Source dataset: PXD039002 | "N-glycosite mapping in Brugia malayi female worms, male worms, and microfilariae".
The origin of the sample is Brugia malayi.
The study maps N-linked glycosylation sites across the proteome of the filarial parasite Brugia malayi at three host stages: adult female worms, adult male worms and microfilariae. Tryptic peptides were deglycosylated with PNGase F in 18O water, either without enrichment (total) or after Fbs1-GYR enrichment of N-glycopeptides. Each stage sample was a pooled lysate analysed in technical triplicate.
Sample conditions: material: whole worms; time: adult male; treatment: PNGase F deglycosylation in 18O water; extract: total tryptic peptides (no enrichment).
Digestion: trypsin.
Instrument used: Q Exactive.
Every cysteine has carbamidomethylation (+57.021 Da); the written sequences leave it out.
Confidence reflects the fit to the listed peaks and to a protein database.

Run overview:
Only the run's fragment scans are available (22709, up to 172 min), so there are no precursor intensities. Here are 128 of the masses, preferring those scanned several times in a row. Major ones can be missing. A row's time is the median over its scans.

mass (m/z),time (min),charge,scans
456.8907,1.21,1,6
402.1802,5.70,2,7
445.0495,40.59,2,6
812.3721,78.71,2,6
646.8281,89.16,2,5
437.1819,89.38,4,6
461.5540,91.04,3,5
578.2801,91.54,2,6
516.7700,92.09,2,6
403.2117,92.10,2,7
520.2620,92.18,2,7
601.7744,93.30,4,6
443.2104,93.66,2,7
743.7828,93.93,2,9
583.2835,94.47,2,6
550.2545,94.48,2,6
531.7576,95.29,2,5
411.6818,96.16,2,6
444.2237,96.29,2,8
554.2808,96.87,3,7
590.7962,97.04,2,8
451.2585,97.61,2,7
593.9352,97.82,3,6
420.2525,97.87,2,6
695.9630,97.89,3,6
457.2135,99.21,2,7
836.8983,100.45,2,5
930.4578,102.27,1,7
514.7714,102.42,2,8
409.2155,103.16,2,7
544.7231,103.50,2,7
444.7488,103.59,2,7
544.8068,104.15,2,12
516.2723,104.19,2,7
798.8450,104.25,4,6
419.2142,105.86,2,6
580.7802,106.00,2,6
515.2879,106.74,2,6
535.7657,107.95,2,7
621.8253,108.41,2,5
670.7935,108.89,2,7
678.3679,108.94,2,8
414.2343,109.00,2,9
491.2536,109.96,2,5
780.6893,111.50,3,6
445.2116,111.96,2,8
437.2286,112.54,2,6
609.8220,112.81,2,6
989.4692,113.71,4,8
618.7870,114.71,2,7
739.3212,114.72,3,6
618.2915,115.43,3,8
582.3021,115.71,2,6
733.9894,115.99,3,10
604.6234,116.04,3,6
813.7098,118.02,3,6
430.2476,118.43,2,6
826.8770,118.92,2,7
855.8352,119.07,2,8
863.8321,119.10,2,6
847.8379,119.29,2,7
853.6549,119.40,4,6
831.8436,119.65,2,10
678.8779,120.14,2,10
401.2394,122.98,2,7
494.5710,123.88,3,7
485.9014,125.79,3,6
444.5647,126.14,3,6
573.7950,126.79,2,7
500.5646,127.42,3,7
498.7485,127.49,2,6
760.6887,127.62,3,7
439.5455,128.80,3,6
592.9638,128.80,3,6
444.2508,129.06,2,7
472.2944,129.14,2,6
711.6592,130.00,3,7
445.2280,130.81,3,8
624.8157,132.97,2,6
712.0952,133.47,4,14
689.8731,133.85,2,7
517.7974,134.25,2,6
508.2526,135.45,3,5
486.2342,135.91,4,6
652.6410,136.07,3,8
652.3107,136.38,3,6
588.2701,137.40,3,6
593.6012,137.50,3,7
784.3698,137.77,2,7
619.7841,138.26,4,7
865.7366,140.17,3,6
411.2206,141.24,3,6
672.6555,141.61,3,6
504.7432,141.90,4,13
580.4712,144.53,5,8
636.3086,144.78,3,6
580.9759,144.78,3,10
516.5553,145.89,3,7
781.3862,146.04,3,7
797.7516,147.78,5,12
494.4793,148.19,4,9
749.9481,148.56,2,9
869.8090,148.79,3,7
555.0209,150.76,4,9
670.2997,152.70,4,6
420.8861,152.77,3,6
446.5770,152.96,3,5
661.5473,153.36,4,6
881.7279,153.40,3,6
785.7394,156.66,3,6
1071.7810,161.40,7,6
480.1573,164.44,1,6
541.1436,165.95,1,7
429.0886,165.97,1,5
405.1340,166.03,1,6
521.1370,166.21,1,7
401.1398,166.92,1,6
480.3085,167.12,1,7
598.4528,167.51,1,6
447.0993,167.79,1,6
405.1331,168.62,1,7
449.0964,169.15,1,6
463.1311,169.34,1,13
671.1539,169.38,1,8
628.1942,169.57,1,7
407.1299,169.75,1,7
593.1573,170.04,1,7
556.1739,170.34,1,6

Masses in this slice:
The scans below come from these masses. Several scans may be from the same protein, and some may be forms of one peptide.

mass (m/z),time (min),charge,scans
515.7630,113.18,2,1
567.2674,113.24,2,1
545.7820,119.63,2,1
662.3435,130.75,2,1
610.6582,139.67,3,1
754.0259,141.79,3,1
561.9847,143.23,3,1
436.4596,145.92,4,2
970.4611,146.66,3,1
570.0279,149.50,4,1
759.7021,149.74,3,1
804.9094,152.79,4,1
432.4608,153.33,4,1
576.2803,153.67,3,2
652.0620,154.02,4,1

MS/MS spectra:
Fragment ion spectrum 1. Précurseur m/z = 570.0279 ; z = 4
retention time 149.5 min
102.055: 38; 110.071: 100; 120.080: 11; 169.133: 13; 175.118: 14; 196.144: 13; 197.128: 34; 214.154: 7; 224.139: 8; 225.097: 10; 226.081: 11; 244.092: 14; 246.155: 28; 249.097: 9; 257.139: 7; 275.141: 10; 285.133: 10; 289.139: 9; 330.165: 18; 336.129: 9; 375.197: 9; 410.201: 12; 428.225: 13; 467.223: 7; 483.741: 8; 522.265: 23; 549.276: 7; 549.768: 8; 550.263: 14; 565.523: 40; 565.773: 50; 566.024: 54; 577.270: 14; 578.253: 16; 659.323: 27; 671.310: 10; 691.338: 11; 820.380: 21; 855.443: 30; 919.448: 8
Interpretation: QLESHIEVNENEPVHFEAR
Posterior probability: 0.90
From: Prion-like-, putative (Bma-ketn-1, A0A4E9FQM8)
Ion assignments: imm. E 102.055, imm. H 110.071, imm. F 120.080, PV-CO internal 169.133, y1 175.118, PV internal 197.128, a2 214.154, b2-H2O 224.139, SH internal 225.097, NE-H2O internal 226.081, NE internal 244.092, y2 246.155, HF-CO internal 257.139, HF internal 285.133, b5-H2O^2+ 289.139, y5^2+ 330.165, y3 375.197, b7-H2O^2+ 410.201, y7^2+ 428.225, LESH internal 467.223, y8-H2O^2+ 483.741, y4 522.265, y9^2+ 549.768, p-H2O^4+ 565.523, p-NH3^4+ 565.773, p-NH3^4+ isotope 566.024, b5-H2O 577.270, b5-NH3 578.253, y5 659.323, y11^2+ 671.310, b6-NH3 691.338, b7-NH3 820.380, y7 855.443, b8-NH3 919.448

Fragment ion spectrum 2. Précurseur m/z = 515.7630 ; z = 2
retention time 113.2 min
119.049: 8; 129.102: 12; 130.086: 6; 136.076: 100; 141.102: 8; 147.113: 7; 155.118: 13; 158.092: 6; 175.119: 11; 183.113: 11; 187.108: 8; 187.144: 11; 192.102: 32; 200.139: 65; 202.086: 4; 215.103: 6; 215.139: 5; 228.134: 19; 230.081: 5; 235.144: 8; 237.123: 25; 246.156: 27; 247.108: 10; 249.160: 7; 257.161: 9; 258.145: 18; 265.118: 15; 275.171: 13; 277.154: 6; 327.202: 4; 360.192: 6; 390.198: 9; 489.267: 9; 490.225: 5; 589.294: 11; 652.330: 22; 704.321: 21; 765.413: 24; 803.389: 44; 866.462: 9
Interpretation: NIVDVEDAR
Posterior probability: 0.95
From: Prion-like-, putative (Bma-ketn-1, A0A4E9FQM8)
Ion assignments: y1-NH3 158.092, y1 175.119, a2 200.139, b2 228.134, y2 246.156, b3 327.202, y4 490.225, y5 589.294, b6-H2O 652.330, y6 704.321, y7 803.389
Apparently also in the isolation window: YTIYVDQK (2+), giving y1 147.113, b2 265.118, y2 275.171, y3 390.198, y4 489.267, y6 765.413, y7 866.462

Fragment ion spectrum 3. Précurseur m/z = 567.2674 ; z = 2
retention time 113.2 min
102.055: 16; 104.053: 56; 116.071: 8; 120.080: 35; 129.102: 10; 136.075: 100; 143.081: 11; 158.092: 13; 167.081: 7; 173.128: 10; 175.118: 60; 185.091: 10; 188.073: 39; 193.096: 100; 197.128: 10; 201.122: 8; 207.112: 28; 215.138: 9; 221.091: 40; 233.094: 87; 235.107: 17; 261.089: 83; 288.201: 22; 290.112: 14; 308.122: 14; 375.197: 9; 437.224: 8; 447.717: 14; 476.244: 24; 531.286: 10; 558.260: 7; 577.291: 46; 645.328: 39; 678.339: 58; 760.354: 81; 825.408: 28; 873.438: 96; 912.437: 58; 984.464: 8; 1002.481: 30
Interpretation: MEIDNNELR
Posterior probability: 0.99
From: Prion-like-, putative (Bma-ketn-1, A0A4E9FQM8)
Ion assignments: imm. E 102.055, imm. M 104.053, y1-NH3 158.092, y1 175.118, a2 233.094, b2 261.089, y2 288.201, y7^2+ 437.224, y4 531.286, p-H2O^2+ 558.260, y5 645.328, y6 760.354, y7 873.438, y8-H2O 984.464, y8 1002.481
Apparently also in the isolation window: GYSFTTTAER (2+), giving b2 221.091, b3 308.122, y3 375.197, y4 476.244, y5 577.291, y6 678.339, y7 825.408, y8 912.437

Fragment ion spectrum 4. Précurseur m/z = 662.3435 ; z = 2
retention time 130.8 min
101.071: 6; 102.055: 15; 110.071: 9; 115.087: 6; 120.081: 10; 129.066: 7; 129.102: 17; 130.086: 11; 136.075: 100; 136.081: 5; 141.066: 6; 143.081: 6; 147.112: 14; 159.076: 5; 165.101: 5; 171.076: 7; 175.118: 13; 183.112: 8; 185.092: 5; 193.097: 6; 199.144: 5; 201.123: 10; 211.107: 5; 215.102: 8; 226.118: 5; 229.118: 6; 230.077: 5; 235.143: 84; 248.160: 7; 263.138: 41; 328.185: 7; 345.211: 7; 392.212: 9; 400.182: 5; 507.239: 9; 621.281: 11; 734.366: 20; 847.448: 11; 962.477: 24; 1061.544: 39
Interpretation: YVVDILNDGSTK
Posterior probability: 0.99
From: Prion-like-, putative (Bma-ketn-1, A0A4E9FQM8)
Ion assignments: y1-H2O 129.102, y1-NH3 130.086, imm. Y 136.075, y1 147.112, VV internal 199.144, DI-CO internal 201.123, VD internal 215.102, DI internal 229.118, ND internal 230.077, a2 235.143, y2 248.160, b2 263.138, VDI internal 328.185, y4 392.212, LNDG internal 400.182, y5 507.239, y6 621.281, y7 734.366, y8 847.448, y9 962.477, y10 1061.544

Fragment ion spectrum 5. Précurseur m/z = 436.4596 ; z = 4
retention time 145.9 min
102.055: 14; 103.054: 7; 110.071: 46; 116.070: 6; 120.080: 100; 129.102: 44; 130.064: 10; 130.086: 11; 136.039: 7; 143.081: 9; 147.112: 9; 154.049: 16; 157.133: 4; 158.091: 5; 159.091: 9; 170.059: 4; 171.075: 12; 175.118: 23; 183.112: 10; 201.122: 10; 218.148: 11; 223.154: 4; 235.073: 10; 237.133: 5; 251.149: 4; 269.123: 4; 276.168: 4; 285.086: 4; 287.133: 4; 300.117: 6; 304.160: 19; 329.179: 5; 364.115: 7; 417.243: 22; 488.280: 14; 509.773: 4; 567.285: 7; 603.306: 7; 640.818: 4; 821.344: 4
Interpretation: SM[+15.9949]EVFDGQHVHLEAK
Posterior probability: 0.99
From: Prion-like-, putative (Bma-ketn-1, A0A4E9FQM8)
Ion assignments: imm. E 102.055, imm. H 110.071, imm. F 120.080, y1-H2O 129.102, y1-NH3 130.086, y1 147.112, b2-CH4SO 171.075, y2-NH3 201.122, y2 218.148, HL-CO internal 223.154, b2 235.073, HV internal 237.133, HL internal 251.149, b3-CH4SO 300.117, y3-H2O 329.179, b3 364.115, y9^2+ 509.773, y10^2+ 567.285, y11^2+ 640.818

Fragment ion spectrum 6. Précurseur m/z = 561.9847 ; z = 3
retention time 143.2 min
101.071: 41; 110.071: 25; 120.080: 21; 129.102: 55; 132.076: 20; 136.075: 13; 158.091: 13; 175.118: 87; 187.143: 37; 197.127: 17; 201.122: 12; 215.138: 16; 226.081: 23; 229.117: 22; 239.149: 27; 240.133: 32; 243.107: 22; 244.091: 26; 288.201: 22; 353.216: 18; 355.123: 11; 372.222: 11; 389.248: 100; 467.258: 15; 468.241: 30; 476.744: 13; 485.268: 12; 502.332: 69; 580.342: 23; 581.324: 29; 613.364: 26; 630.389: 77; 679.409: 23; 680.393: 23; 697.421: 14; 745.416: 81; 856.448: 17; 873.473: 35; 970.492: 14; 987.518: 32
Interpretation: QKLDLVNQDQITLR
Posterior probability: 0.99
From: Prion-like-, putative (Bma-ketn-1, A0A4E9FQM8)
Ion assignments: a1 101.071, b2-H2O^2+ 120.080, y1-NH3 158.091, y1 175.118, IT-CO internal 187.143, IT-H2O internal 197.127, LD-CO internal 201.122, IT internal 215.138, LD internal 229.117, b2-H2O 239.149, b2-NH3 240.133, NQ internal 243.107, QD internal 244.091, y2 288.201, b3-NH3 353.216, y3-NH3 372.222, y3 389.248, b4-H2O 467.258, b4-NH3 468.241, b4 485.268, y4 502.332, b5-H2O 580.342, b5-NH3 581.324, y5-NH3 613.364, y5 630.389, b6-H2O 679.409, b6-NH3 680.393, b6 697.421, y6 745.416, y7-NH3 856.448, y7 873.473, y8-NH3 970.492, y8 987.518

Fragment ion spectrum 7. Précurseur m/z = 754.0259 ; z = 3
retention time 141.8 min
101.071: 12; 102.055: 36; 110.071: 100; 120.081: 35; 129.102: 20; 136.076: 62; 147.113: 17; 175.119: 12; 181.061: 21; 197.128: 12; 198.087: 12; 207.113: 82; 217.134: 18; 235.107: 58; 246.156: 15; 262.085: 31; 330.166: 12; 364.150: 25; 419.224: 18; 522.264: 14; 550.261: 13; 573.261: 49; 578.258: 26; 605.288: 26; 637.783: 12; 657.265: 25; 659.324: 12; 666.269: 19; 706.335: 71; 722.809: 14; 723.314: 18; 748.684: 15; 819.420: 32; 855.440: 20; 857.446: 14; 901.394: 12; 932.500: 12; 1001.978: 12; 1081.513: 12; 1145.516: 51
Compared with scan 1, the neutral mass is about 17.03 Da lighter. Recurring here: scan 1's y1, y2, y4, y5, y5^2+ and y7.
Interpretation: [-17.0265]-QLESHIEVNENEPVHFEAR
Posterior probability: 0.90
From: Prion-like-, putative (Bma-ketn-1, A0A4E9FQM8)
Ion assignments: imm. Q 101.071, imm. E 102.055, imm. H 110.071, imm. F 120.081, y1 175.119, a2 197.128, b2-H2O 207.113, y2 246.156, y5^2+ 330.166, y7-H2O^2+ 419.224, y4 522.264, a5 550.261, b10-NH3^2+ 573.261, b5 578.258, y10-H2O^2+ 605.288, y5 659.324, y7 855.440, y9-NH3 1081.513, b10-NH3 1145.516

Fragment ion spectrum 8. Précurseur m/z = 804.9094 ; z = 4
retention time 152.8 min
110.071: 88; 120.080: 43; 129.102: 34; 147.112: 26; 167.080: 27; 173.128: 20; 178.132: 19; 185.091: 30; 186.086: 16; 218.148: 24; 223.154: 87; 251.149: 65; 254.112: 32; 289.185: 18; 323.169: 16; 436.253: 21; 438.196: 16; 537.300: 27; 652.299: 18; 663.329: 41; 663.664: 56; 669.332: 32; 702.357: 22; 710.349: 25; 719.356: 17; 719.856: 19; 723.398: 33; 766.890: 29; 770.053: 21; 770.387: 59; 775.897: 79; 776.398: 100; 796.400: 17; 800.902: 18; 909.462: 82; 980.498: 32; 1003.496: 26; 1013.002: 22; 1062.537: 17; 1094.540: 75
Interpretation: HIGQSEKPPQFSTIPSSTTVNAGESVTFAAK
Posterior probability: 0.90
From: Prion-like-, putative (Bma-ketn-1, A0A4E9FQM8)
Ion assignments: imm. H 110.071, imm. F 120.080, y1-H2O 129.102, y1 147.112, PS-H2O internal 167.080, PS internal 185.091, GQ internal 186.086, y2 218.148, a2 223.154, b2 251.149, y3 289.185, PPQ internal 323.169, y4 436.253, y5 537.300, b6 652.299, b13-H2O^2+ 710.349, b13^2+ 719.356, b13^2+ isotope 719.856, y7 723.398, b14-H2O^2+ 766.890, b22^3+ 770.053, b14^2+ 775.897, b14^2+ isotope 776.398, y9 909.462, y10 980.498, b19-H2O^2+ 1003.496, y11 1094.540

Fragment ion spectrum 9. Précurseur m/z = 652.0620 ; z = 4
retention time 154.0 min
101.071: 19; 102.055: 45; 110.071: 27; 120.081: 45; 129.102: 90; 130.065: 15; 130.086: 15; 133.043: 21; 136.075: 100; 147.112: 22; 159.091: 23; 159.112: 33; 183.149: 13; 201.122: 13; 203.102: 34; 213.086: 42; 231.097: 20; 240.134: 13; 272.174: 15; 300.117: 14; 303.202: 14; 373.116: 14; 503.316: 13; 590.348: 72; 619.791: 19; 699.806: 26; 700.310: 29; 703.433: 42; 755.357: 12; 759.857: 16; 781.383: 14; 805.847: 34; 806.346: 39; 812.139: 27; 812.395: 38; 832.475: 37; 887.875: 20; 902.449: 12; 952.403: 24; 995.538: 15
Interpretation: WLKDDHDVTQCPDYEISSIGVK
Posterior probability: 0.90
From: Prion-like-, putative (Bma-ketn-1, A0A4E9FQM8)
Ion assignments: imm. Q 101.071, imm. E 102.055, imm. H 110.071, y1-H2O 129.102, y1-NH3 130.086, imm. C(cam) 133.043, imm. Y 136.075, y1 147.112, imm. W 159.091, VT internal 201.122, PD internal 213.086, a2 272.174, y3 303.202, CPD internal 373.116, y5 503.316, y6 590.348, b10^2+ 619.791, b11^2+ 699.806, b11^2+ isotope 700.310, y7 703.433, b13^2+ 805.847, b13^2+ isotope 806.346, y8 832.475, y9 995.538

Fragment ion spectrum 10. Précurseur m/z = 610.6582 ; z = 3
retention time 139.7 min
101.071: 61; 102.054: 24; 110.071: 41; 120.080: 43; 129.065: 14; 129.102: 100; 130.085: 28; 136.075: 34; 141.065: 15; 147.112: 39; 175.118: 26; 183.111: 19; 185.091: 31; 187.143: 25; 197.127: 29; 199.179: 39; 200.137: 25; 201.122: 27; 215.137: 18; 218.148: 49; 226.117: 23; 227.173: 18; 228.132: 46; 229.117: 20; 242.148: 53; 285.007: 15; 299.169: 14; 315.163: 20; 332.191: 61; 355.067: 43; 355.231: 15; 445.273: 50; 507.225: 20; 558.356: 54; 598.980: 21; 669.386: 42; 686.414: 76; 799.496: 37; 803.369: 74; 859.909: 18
Interpretation: IDDKGNGETTLQILNAK
Posterior probability: 0.99
From: Prion-like-, putative (Bma-ketn-1, A0A4E9FQM8)
Ion assignments: imm. Q 101.071, imm. E 102.054, y1-H2O 129.102, y1-NH3 130.085, y1 147.112, y2-H2O 200.137, a2 201.122, y2 218.148, b2 229.117, LNA internal 299.169, y3-NH3 315.163, y3 332.191, LQI internal 355.231, y4 445.273, b10-H2O^2+ 507.225, y5 558.356, y6-NH3 669.386, y6 686.414, y7 799.496

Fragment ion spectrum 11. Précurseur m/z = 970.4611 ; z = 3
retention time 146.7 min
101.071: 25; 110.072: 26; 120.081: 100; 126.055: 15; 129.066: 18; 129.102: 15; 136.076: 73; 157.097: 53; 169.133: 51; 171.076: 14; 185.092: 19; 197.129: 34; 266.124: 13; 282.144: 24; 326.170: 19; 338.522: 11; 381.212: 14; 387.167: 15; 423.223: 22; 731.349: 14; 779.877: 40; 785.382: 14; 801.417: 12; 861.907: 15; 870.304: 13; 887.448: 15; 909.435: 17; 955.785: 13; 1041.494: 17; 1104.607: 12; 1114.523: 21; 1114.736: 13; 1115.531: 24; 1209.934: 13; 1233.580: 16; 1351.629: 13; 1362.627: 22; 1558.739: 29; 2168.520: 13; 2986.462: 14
Interpretation: SPPVEQFQQFYPVESNYEQSHQLK
Posterior probability: 0.90
From: Prion-like-, putative (Bma-ketn-1, A0A4E9FQM8)
Ion assignments: imm. Q 101.071, imm. H 110.072, imm. F 120.081, y1-H2O 129.102, imm. Y 136.076, a2 157.097, PV-CO internal 169.133, b2 185.092, PV internal 197.129, HQ internal 266.124, b3 282.144, PVE internal 326.170, b4 381.212, PPVE internal 423.223, y12^2+ 731.349, y13^2+ 779.877, b7 785.382, b9 1041.494, y10 1233.580, b11 1351.629, y11 1362.627, y13 1558.739

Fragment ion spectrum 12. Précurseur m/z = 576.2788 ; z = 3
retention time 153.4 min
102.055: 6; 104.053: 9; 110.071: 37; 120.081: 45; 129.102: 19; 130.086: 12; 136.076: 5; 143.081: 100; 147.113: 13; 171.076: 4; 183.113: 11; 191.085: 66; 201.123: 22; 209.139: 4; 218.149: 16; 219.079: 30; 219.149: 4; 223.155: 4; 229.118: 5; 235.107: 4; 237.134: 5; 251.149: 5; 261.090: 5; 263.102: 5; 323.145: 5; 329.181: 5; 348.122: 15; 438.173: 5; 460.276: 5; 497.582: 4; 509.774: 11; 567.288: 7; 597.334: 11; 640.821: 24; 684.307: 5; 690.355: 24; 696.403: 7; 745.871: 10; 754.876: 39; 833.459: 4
Compared with scan 5, this peptide measures about 15.99 Da lighter. Recurring here: that scan's y1, y2, y9^2+, y10^2+ and y11^2+. Shifted by that mass: that scan's b2 to 219.079, b3 to 348.122.
Interpretation: SMEVFDGQHVHLEAK
Posterior probability: 0.99
From: Prion-like-, putative (Bma-ketn-1, A0A4E9FQM8)
Ion assignments: imm. E 102.055, imm. M 104.053, imm. H 110.071, imm. F 120.081, y1-H2O 129.102, y1-NH3 130.086, y1 147.113, a2 191.085, y2-NH3 201.123, HV-CO internal 209.139, y2 218.149, b2 219.079, HL-CO internal 223.155, EV internal 229.118, FD-CO internal 235.107, HV internal 237.134, HL internal 251.149, ME internal 261.090, FD internal 263.102, GQH internal 323.145, y3-H2O 329.181, b3 348.122, DGQH internal 438.173, y4 460.276, y9^2+ 509.774, y10^2+ 567.288, y5 597.334, y11^2+ 640.821, y12^2+ 690.355, y6 696.403, y13-H2O^2+ 745.871, y13^2+ 754.876, y7 833.459

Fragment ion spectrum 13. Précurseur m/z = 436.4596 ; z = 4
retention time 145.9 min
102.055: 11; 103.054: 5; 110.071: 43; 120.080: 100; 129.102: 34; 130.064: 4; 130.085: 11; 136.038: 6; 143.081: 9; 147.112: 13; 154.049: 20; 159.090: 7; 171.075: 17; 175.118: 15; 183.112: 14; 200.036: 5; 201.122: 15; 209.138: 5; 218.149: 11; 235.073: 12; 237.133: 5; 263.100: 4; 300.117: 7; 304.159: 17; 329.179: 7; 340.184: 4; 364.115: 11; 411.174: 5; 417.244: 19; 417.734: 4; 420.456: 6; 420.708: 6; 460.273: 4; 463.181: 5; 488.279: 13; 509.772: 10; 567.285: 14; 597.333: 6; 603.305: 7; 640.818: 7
The same precursor as scan 5 and at about the same time. Recurring here: that scan's b2, b3, y1, y2, y9^2+, y10^2+ and y11^2+.
Interpretation: SM[+15.9949]EVFDGQHVHLEAK
Posterior probability: 0.99
From: Prion-like-, putative (Bma-ketn-1, A0A4E9FQM8)
Ion assignments: imm. E 102.055, imm. H 110.071, imm. F 120.080, y1-H2O 129.102, y1-NH3 130.085, y1 147.112, b2-CH4SO 171.075, y2-NH3 201.122, HV-CO internal 209.138, y2 218.149, b2 235.073, HV internal 237.133, FD internal 263.100, b3-CH4SO 300.117, y3-H2O 329.179, y9^3+ 340.184, b3 364.115, p-CH4SO^4+ 420.456, p-CH4SO^4+ isotope 420.708, y4 460.273, b4 463.181, y9^2+ 509.772, y10^2+ 567.285, y5 597.333, y11^2+ 640.818

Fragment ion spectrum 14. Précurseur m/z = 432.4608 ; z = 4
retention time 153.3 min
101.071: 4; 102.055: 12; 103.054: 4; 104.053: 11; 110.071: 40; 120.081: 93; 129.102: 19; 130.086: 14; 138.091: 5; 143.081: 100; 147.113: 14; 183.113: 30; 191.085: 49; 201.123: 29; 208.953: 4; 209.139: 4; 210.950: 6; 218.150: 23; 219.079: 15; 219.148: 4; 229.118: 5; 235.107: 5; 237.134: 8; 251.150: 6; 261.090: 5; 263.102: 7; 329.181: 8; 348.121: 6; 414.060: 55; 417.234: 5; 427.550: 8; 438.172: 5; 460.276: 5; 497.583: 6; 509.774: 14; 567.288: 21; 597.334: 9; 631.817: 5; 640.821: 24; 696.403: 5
Same neutral mass as scan 12, in a different charge state and at about the same time. Recurring here: that scan's y1, y2, y4, y5, y6, y9^2+, y10^2+ and y11^2+.
Interpretation: SMEVFDGQHVHLEAK
Posterior probability: 0.99
From: Prion-like-, putative (Bma-ketn-1, A0A4E9FQM8)
Ion assignments: imm. Q 101.071, imm. E 102.055, imm. M 104.053, imm. H 110.071, imm. F 120.081, y1-H2O 129.102, y1-NH3 130.086, y1 147.113, a2 191.085, y2-NH3 201.123, HV-CO internal 209.139, y2 218.150, b2 219.079, EV internal 229.118, FD-CO internal 235.107, HV internal 237.134, HL internal 251.150, ME internal 261.090, FD internal 263.102, y3-H2O 329.181, b3 348.121, y7^2+ 417.234, y11^3+ 427.550, DGQH internal 438.172, y4 460.276, y9^2+ 509.774, y10^2+ 567.288, y5 597.334, y11-H2O^2+ 631.817, y11^2+ 640.821, y6 696.403

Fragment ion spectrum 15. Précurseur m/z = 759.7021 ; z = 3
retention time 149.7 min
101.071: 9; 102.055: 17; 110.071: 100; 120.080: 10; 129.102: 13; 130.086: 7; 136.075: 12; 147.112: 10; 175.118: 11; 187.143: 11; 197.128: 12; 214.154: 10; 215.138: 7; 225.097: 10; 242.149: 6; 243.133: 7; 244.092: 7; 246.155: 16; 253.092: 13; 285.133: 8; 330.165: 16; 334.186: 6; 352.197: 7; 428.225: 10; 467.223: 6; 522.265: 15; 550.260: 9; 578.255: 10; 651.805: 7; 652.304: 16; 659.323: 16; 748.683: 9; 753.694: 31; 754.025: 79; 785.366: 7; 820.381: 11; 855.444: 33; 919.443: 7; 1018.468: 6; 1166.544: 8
The same neutral mass as scan 1, at another charge and at about the same time. The peaks in common include that scan's y1, y2, y4, y5, y5^2+, y7 and y7^2+.
Interpretation: QLESHIEVNENEPVHFEAR
Posterior probability: 0.90
From: Prion-like-, putative (Bma-ketn-1, A0A4E9FQM8)
Ion assignments: a1 101.071, imm. E 102.055, imm. H 110.071, imm. F 120.080, y1 175.118, PV internal 197.128, a2 214.154, LE-CO internal 215.138, SH internal 225.097, b2 242.149, LE internal 243.133, NE internal 244.092, y2 246.155, HF internal 285.133, y5^2+ 330.165, PVH internal 334.186, y7^2+ 428.225, LESH internal 467.223, y4 522.265, b5-NH3 578.255, y5 659.323, p-H2O^3+ 753.694, p-NH3^3+ 754.025, y13^2+ 785.366, b7-NH3 820.381, y7 855.444, b8-NH3 919.443, y17^2+ 1018.468

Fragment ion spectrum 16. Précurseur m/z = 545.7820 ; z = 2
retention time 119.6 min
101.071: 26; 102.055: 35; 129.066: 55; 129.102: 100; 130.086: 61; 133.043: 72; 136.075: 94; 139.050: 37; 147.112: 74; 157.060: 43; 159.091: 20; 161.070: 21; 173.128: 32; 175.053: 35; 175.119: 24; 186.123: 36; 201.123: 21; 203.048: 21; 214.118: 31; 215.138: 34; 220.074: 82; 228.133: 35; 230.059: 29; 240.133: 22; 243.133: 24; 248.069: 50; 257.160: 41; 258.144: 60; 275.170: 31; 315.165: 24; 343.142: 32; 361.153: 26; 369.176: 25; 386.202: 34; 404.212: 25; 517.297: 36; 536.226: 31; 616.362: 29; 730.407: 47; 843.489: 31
Interpretation: CSLNVLEQK
Posterior probability: 0.99
From: Prion-like-, putative (Bma-ketn-1, A0A4E9FQM8)
Ion assignments: imm. Q 101.071, imm. E 102.055, y1-H2O 129.102, y1-NH3 130.086, a1 133.043, y1 147.112, SL-CO internal 173.128, NV-CO internal 186.123, SL internal 201.123, NV internal 214.118, LE-CO internal 215.138, a2 220.074, LN internal 228.133, b2-H2O 230.059, LE internal 243.133, b2 248.069, y2-H2O 257.160, y2-NH3 258.144, y2 275.170, SLN internal 315.165, b3-H2O 343.142, b3 361.153, y3-H2O 386.202, y3 404.212, y4 517.297, y5 616.362, y6 730.407, y7 843.489

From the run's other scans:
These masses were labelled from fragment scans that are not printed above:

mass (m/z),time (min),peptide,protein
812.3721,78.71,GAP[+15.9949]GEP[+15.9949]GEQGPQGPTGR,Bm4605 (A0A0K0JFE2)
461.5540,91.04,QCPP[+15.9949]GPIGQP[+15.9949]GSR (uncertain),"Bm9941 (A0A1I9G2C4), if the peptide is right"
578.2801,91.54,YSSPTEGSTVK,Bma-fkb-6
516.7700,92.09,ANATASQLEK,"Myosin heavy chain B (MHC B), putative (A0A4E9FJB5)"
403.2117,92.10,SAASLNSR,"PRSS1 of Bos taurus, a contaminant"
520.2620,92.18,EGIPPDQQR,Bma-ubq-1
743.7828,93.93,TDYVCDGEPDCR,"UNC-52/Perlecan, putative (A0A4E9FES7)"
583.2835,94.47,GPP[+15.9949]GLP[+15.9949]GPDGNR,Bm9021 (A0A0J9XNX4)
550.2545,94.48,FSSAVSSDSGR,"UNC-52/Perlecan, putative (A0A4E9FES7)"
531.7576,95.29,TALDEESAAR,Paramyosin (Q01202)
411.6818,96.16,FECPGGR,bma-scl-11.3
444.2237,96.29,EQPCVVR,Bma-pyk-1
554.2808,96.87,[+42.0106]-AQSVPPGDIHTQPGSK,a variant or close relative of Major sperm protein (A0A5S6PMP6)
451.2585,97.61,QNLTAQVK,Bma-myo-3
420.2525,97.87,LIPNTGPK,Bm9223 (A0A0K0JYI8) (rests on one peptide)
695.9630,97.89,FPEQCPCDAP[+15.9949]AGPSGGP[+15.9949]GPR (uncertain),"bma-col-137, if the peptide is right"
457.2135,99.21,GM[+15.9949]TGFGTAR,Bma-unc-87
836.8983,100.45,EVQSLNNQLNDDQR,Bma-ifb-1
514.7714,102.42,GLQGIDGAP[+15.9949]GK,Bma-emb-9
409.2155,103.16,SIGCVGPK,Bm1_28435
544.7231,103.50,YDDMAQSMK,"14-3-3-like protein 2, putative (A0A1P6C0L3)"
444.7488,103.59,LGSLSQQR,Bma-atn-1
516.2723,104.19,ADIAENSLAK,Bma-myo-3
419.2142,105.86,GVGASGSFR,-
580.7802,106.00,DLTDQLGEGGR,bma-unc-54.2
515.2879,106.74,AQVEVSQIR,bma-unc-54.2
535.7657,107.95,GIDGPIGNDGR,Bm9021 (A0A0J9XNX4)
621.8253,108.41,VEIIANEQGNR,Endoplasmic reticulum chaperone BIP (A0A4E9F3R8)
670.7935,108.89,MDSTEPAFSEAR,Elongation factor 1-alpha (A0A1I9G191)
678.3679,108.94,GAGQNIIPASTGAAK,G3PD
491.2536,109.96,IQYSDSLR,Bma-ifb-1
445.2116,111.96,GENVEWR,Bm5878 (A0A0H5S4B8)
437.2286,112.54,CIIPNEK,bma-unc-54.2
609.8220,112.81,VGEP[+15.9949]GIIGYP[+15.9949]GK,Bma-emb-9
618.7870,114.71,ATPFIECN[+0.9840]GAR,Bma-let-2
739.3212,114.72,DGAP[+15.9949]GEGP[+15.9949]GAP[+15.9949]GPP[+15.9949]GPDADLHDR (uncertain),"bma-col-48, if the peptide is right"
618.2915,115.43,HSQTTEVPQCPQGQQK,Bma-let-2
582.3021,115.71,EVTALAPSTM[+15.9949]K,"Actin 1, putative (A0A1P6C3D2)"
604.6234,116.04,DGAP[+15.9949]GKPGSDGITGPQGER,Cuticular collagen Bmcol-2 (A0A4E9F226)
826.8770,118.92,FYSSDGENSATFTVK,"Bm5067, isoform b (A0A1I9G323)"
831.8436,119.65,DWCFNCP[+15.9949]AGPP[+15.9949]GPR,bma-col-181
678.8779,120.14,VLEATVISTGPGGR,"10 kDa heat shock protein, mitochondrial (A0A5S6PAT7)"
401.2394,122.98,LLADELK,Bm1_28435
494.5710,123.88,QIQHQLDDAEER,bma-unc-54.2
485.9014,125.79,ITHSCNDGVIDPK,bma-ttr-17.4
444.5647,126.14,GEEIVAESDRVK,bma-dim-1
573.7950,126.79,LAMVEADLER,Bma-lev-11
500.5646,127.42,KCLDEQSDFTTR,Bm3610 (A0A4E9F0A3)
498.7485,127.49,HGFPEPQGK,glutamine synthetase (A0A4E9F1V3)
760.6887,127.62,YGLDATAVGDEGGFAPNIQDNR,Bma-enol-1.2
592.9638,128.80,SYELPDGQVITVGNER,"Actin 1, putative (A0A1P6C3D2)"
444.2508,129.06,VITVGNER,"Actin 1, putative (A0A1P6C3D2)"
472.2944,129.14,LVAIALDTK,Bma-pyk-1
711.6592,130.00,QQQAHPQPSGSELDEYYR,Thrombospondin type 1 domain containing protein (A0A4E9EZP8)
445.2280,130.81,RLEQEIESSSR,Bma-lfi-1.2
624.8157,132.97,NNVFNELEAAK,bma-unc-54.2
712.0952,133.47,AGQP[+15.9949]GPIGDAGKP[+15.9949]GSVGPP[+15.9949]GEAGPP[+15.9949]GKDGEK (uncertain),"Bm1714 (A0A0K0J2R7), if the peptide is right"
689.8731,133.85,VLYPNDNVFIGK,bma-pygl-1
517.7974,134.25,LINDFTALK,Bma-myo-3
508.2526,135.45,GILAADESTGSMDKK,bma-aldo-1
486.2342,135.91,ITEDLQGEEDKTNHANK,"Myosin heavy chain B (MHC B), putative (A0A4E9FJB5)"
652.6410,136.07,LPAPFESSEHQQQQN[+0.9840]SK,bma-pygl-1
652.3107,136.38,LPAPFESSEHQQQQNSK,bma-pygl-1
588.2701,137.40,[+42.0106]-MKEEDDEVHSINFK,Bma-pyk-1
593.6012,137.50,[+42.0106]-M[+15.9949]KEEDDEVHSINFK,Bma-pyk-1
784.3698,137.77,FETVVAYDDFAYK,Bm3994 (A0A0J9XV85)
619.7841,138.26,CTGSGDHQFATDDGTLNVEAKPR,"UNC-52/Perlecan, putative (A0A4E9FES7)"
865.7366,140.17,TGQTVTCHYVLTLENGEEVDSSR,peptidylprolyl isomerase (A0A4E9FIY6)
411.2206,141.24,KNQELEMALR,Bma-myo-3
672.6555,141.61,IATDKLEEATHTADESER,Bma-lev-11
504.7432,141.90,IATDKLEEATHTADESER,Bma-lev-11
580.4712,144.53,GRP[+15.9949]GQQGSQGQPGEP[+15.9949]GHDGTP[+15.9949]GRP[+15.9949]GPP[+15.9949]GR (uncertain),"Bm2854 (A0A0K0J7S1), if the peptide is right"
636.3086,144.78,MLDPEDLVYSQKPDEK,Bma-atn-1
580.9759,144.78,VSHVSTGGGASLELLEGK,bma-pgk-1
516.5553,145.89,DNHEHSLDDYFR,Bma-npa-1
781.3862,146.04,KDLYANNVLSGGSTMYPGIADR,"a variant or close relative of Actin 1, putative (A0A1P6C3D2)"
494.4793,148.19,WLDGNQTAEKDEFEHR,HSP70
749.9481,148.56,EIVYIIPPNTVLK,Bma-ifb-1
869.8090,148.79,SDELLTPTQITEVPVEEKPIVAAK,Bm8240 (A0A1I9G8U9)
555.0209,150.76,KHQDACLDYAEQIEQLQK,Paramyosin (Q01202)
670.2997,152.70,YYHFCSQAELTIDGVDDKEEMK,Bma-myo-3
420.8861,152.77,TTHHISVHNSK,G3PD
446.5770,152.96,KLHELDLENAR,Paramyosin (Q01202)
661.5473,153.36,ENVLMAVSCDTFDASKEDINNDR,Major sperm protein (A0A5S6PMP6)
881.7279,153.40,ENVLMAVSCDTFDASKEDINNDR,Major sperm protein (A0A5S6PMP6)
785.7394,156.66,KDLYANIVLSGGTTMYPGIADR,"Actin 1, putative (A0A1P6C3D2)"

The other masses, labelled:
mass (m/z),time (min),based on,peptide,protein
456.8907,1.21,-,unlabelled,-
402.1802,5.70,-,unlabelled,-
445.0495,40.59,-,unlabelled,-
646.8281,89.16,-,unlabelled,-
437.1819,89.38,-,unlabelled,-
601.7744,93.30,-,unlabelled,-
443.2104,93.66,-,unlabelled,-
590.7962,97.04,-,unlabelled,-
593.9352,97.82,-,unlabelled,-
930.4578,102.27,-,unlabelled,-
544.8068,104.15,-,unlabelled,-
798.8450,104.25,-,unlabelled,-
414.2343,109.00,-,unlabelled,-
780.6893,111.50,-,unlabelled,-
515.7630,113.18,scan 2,NIVDVEDAR,Bma-ketn-1
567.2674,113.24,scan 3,MEIDNNELR,Bma-ketn-1
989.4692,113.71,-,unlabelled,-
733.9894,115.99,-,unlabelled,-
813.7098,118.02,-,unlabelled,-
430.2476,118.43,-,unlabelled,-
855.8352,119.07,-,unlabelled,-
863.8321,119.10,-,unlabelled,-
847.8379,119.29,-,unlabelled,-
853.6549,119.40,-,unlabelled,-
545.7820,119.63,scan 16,CSLNVLEQK,Bma-ketn-1
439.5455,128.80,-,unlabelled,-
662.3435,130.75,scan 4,YVVDILNDGSTK,Bma-ketn-1
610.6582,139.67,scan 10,IDDKGNGETTLQILNAK,Bma-ketn-1
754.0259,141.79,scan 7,[-17.0265]-QLESHIEVNENEPVHFEAR,Bma-ketn-1
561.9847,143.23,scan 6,QKLDLVNQDQITLR,Bma-ketn-1
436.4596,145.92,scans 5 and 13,SM[+15.9949]EVFDGQHVHLEAK,Bma-ketn-1
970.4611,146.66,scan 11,SPPVEQFQQFYPVESNYEQSHQLK,Bma-ketn-1
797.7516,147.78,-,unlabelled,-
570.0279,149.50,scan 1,QLESHIEVNENEPVHFEAR,Bma-ketn-1
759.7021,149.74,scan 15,QLESHIEVNENEPVHFEAR,Bma-ketn-1
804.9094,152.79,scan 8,HIGQSEKPPQFSTIPSSTTVNAGESVTFAAK,Bma-ketn-1
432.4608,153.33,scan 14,SMEVFDGQHVHLEAK,Bma-ketn-1
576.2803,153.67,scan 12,SMEVFDGQHVHLEAK,Bma-ketn-1
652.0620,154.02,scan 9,WLKDDHDVTQCPDYEISSIGVK,Bma-ketn-1
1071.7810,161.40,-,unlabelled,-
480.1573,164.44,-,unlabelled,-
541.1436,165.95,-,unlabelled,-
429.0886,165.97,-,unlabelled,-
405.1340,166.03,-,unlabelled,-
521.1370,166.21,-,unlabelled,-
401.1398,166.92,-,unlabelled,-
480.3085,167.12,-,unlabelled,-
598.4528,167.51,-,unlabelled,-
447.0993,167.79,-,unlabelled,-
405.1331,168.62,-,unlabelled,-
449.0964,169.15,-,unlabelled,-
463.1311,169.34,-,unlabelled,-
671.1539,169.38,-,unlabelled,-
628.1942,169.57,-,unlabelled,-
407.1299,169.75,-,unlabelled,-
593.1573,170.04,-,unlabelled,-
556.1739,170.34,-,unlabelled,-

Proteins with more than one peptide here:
- Scans 1, 2, 3, 4, 5, 6, 7, 8, 9, 10, 11, 12, 13, 14, 15 and 16: 11 peptides of Prion-like-, putative (Bma-ketn-1, A0A4E9FQM8). These scans cover residues 50-71, 430-453, 641-671, 696-707, 736-744, 796-812, 842-855, 868-876, 1014-1028, 1108-1116 and 1272-1290 of its 4897 residues.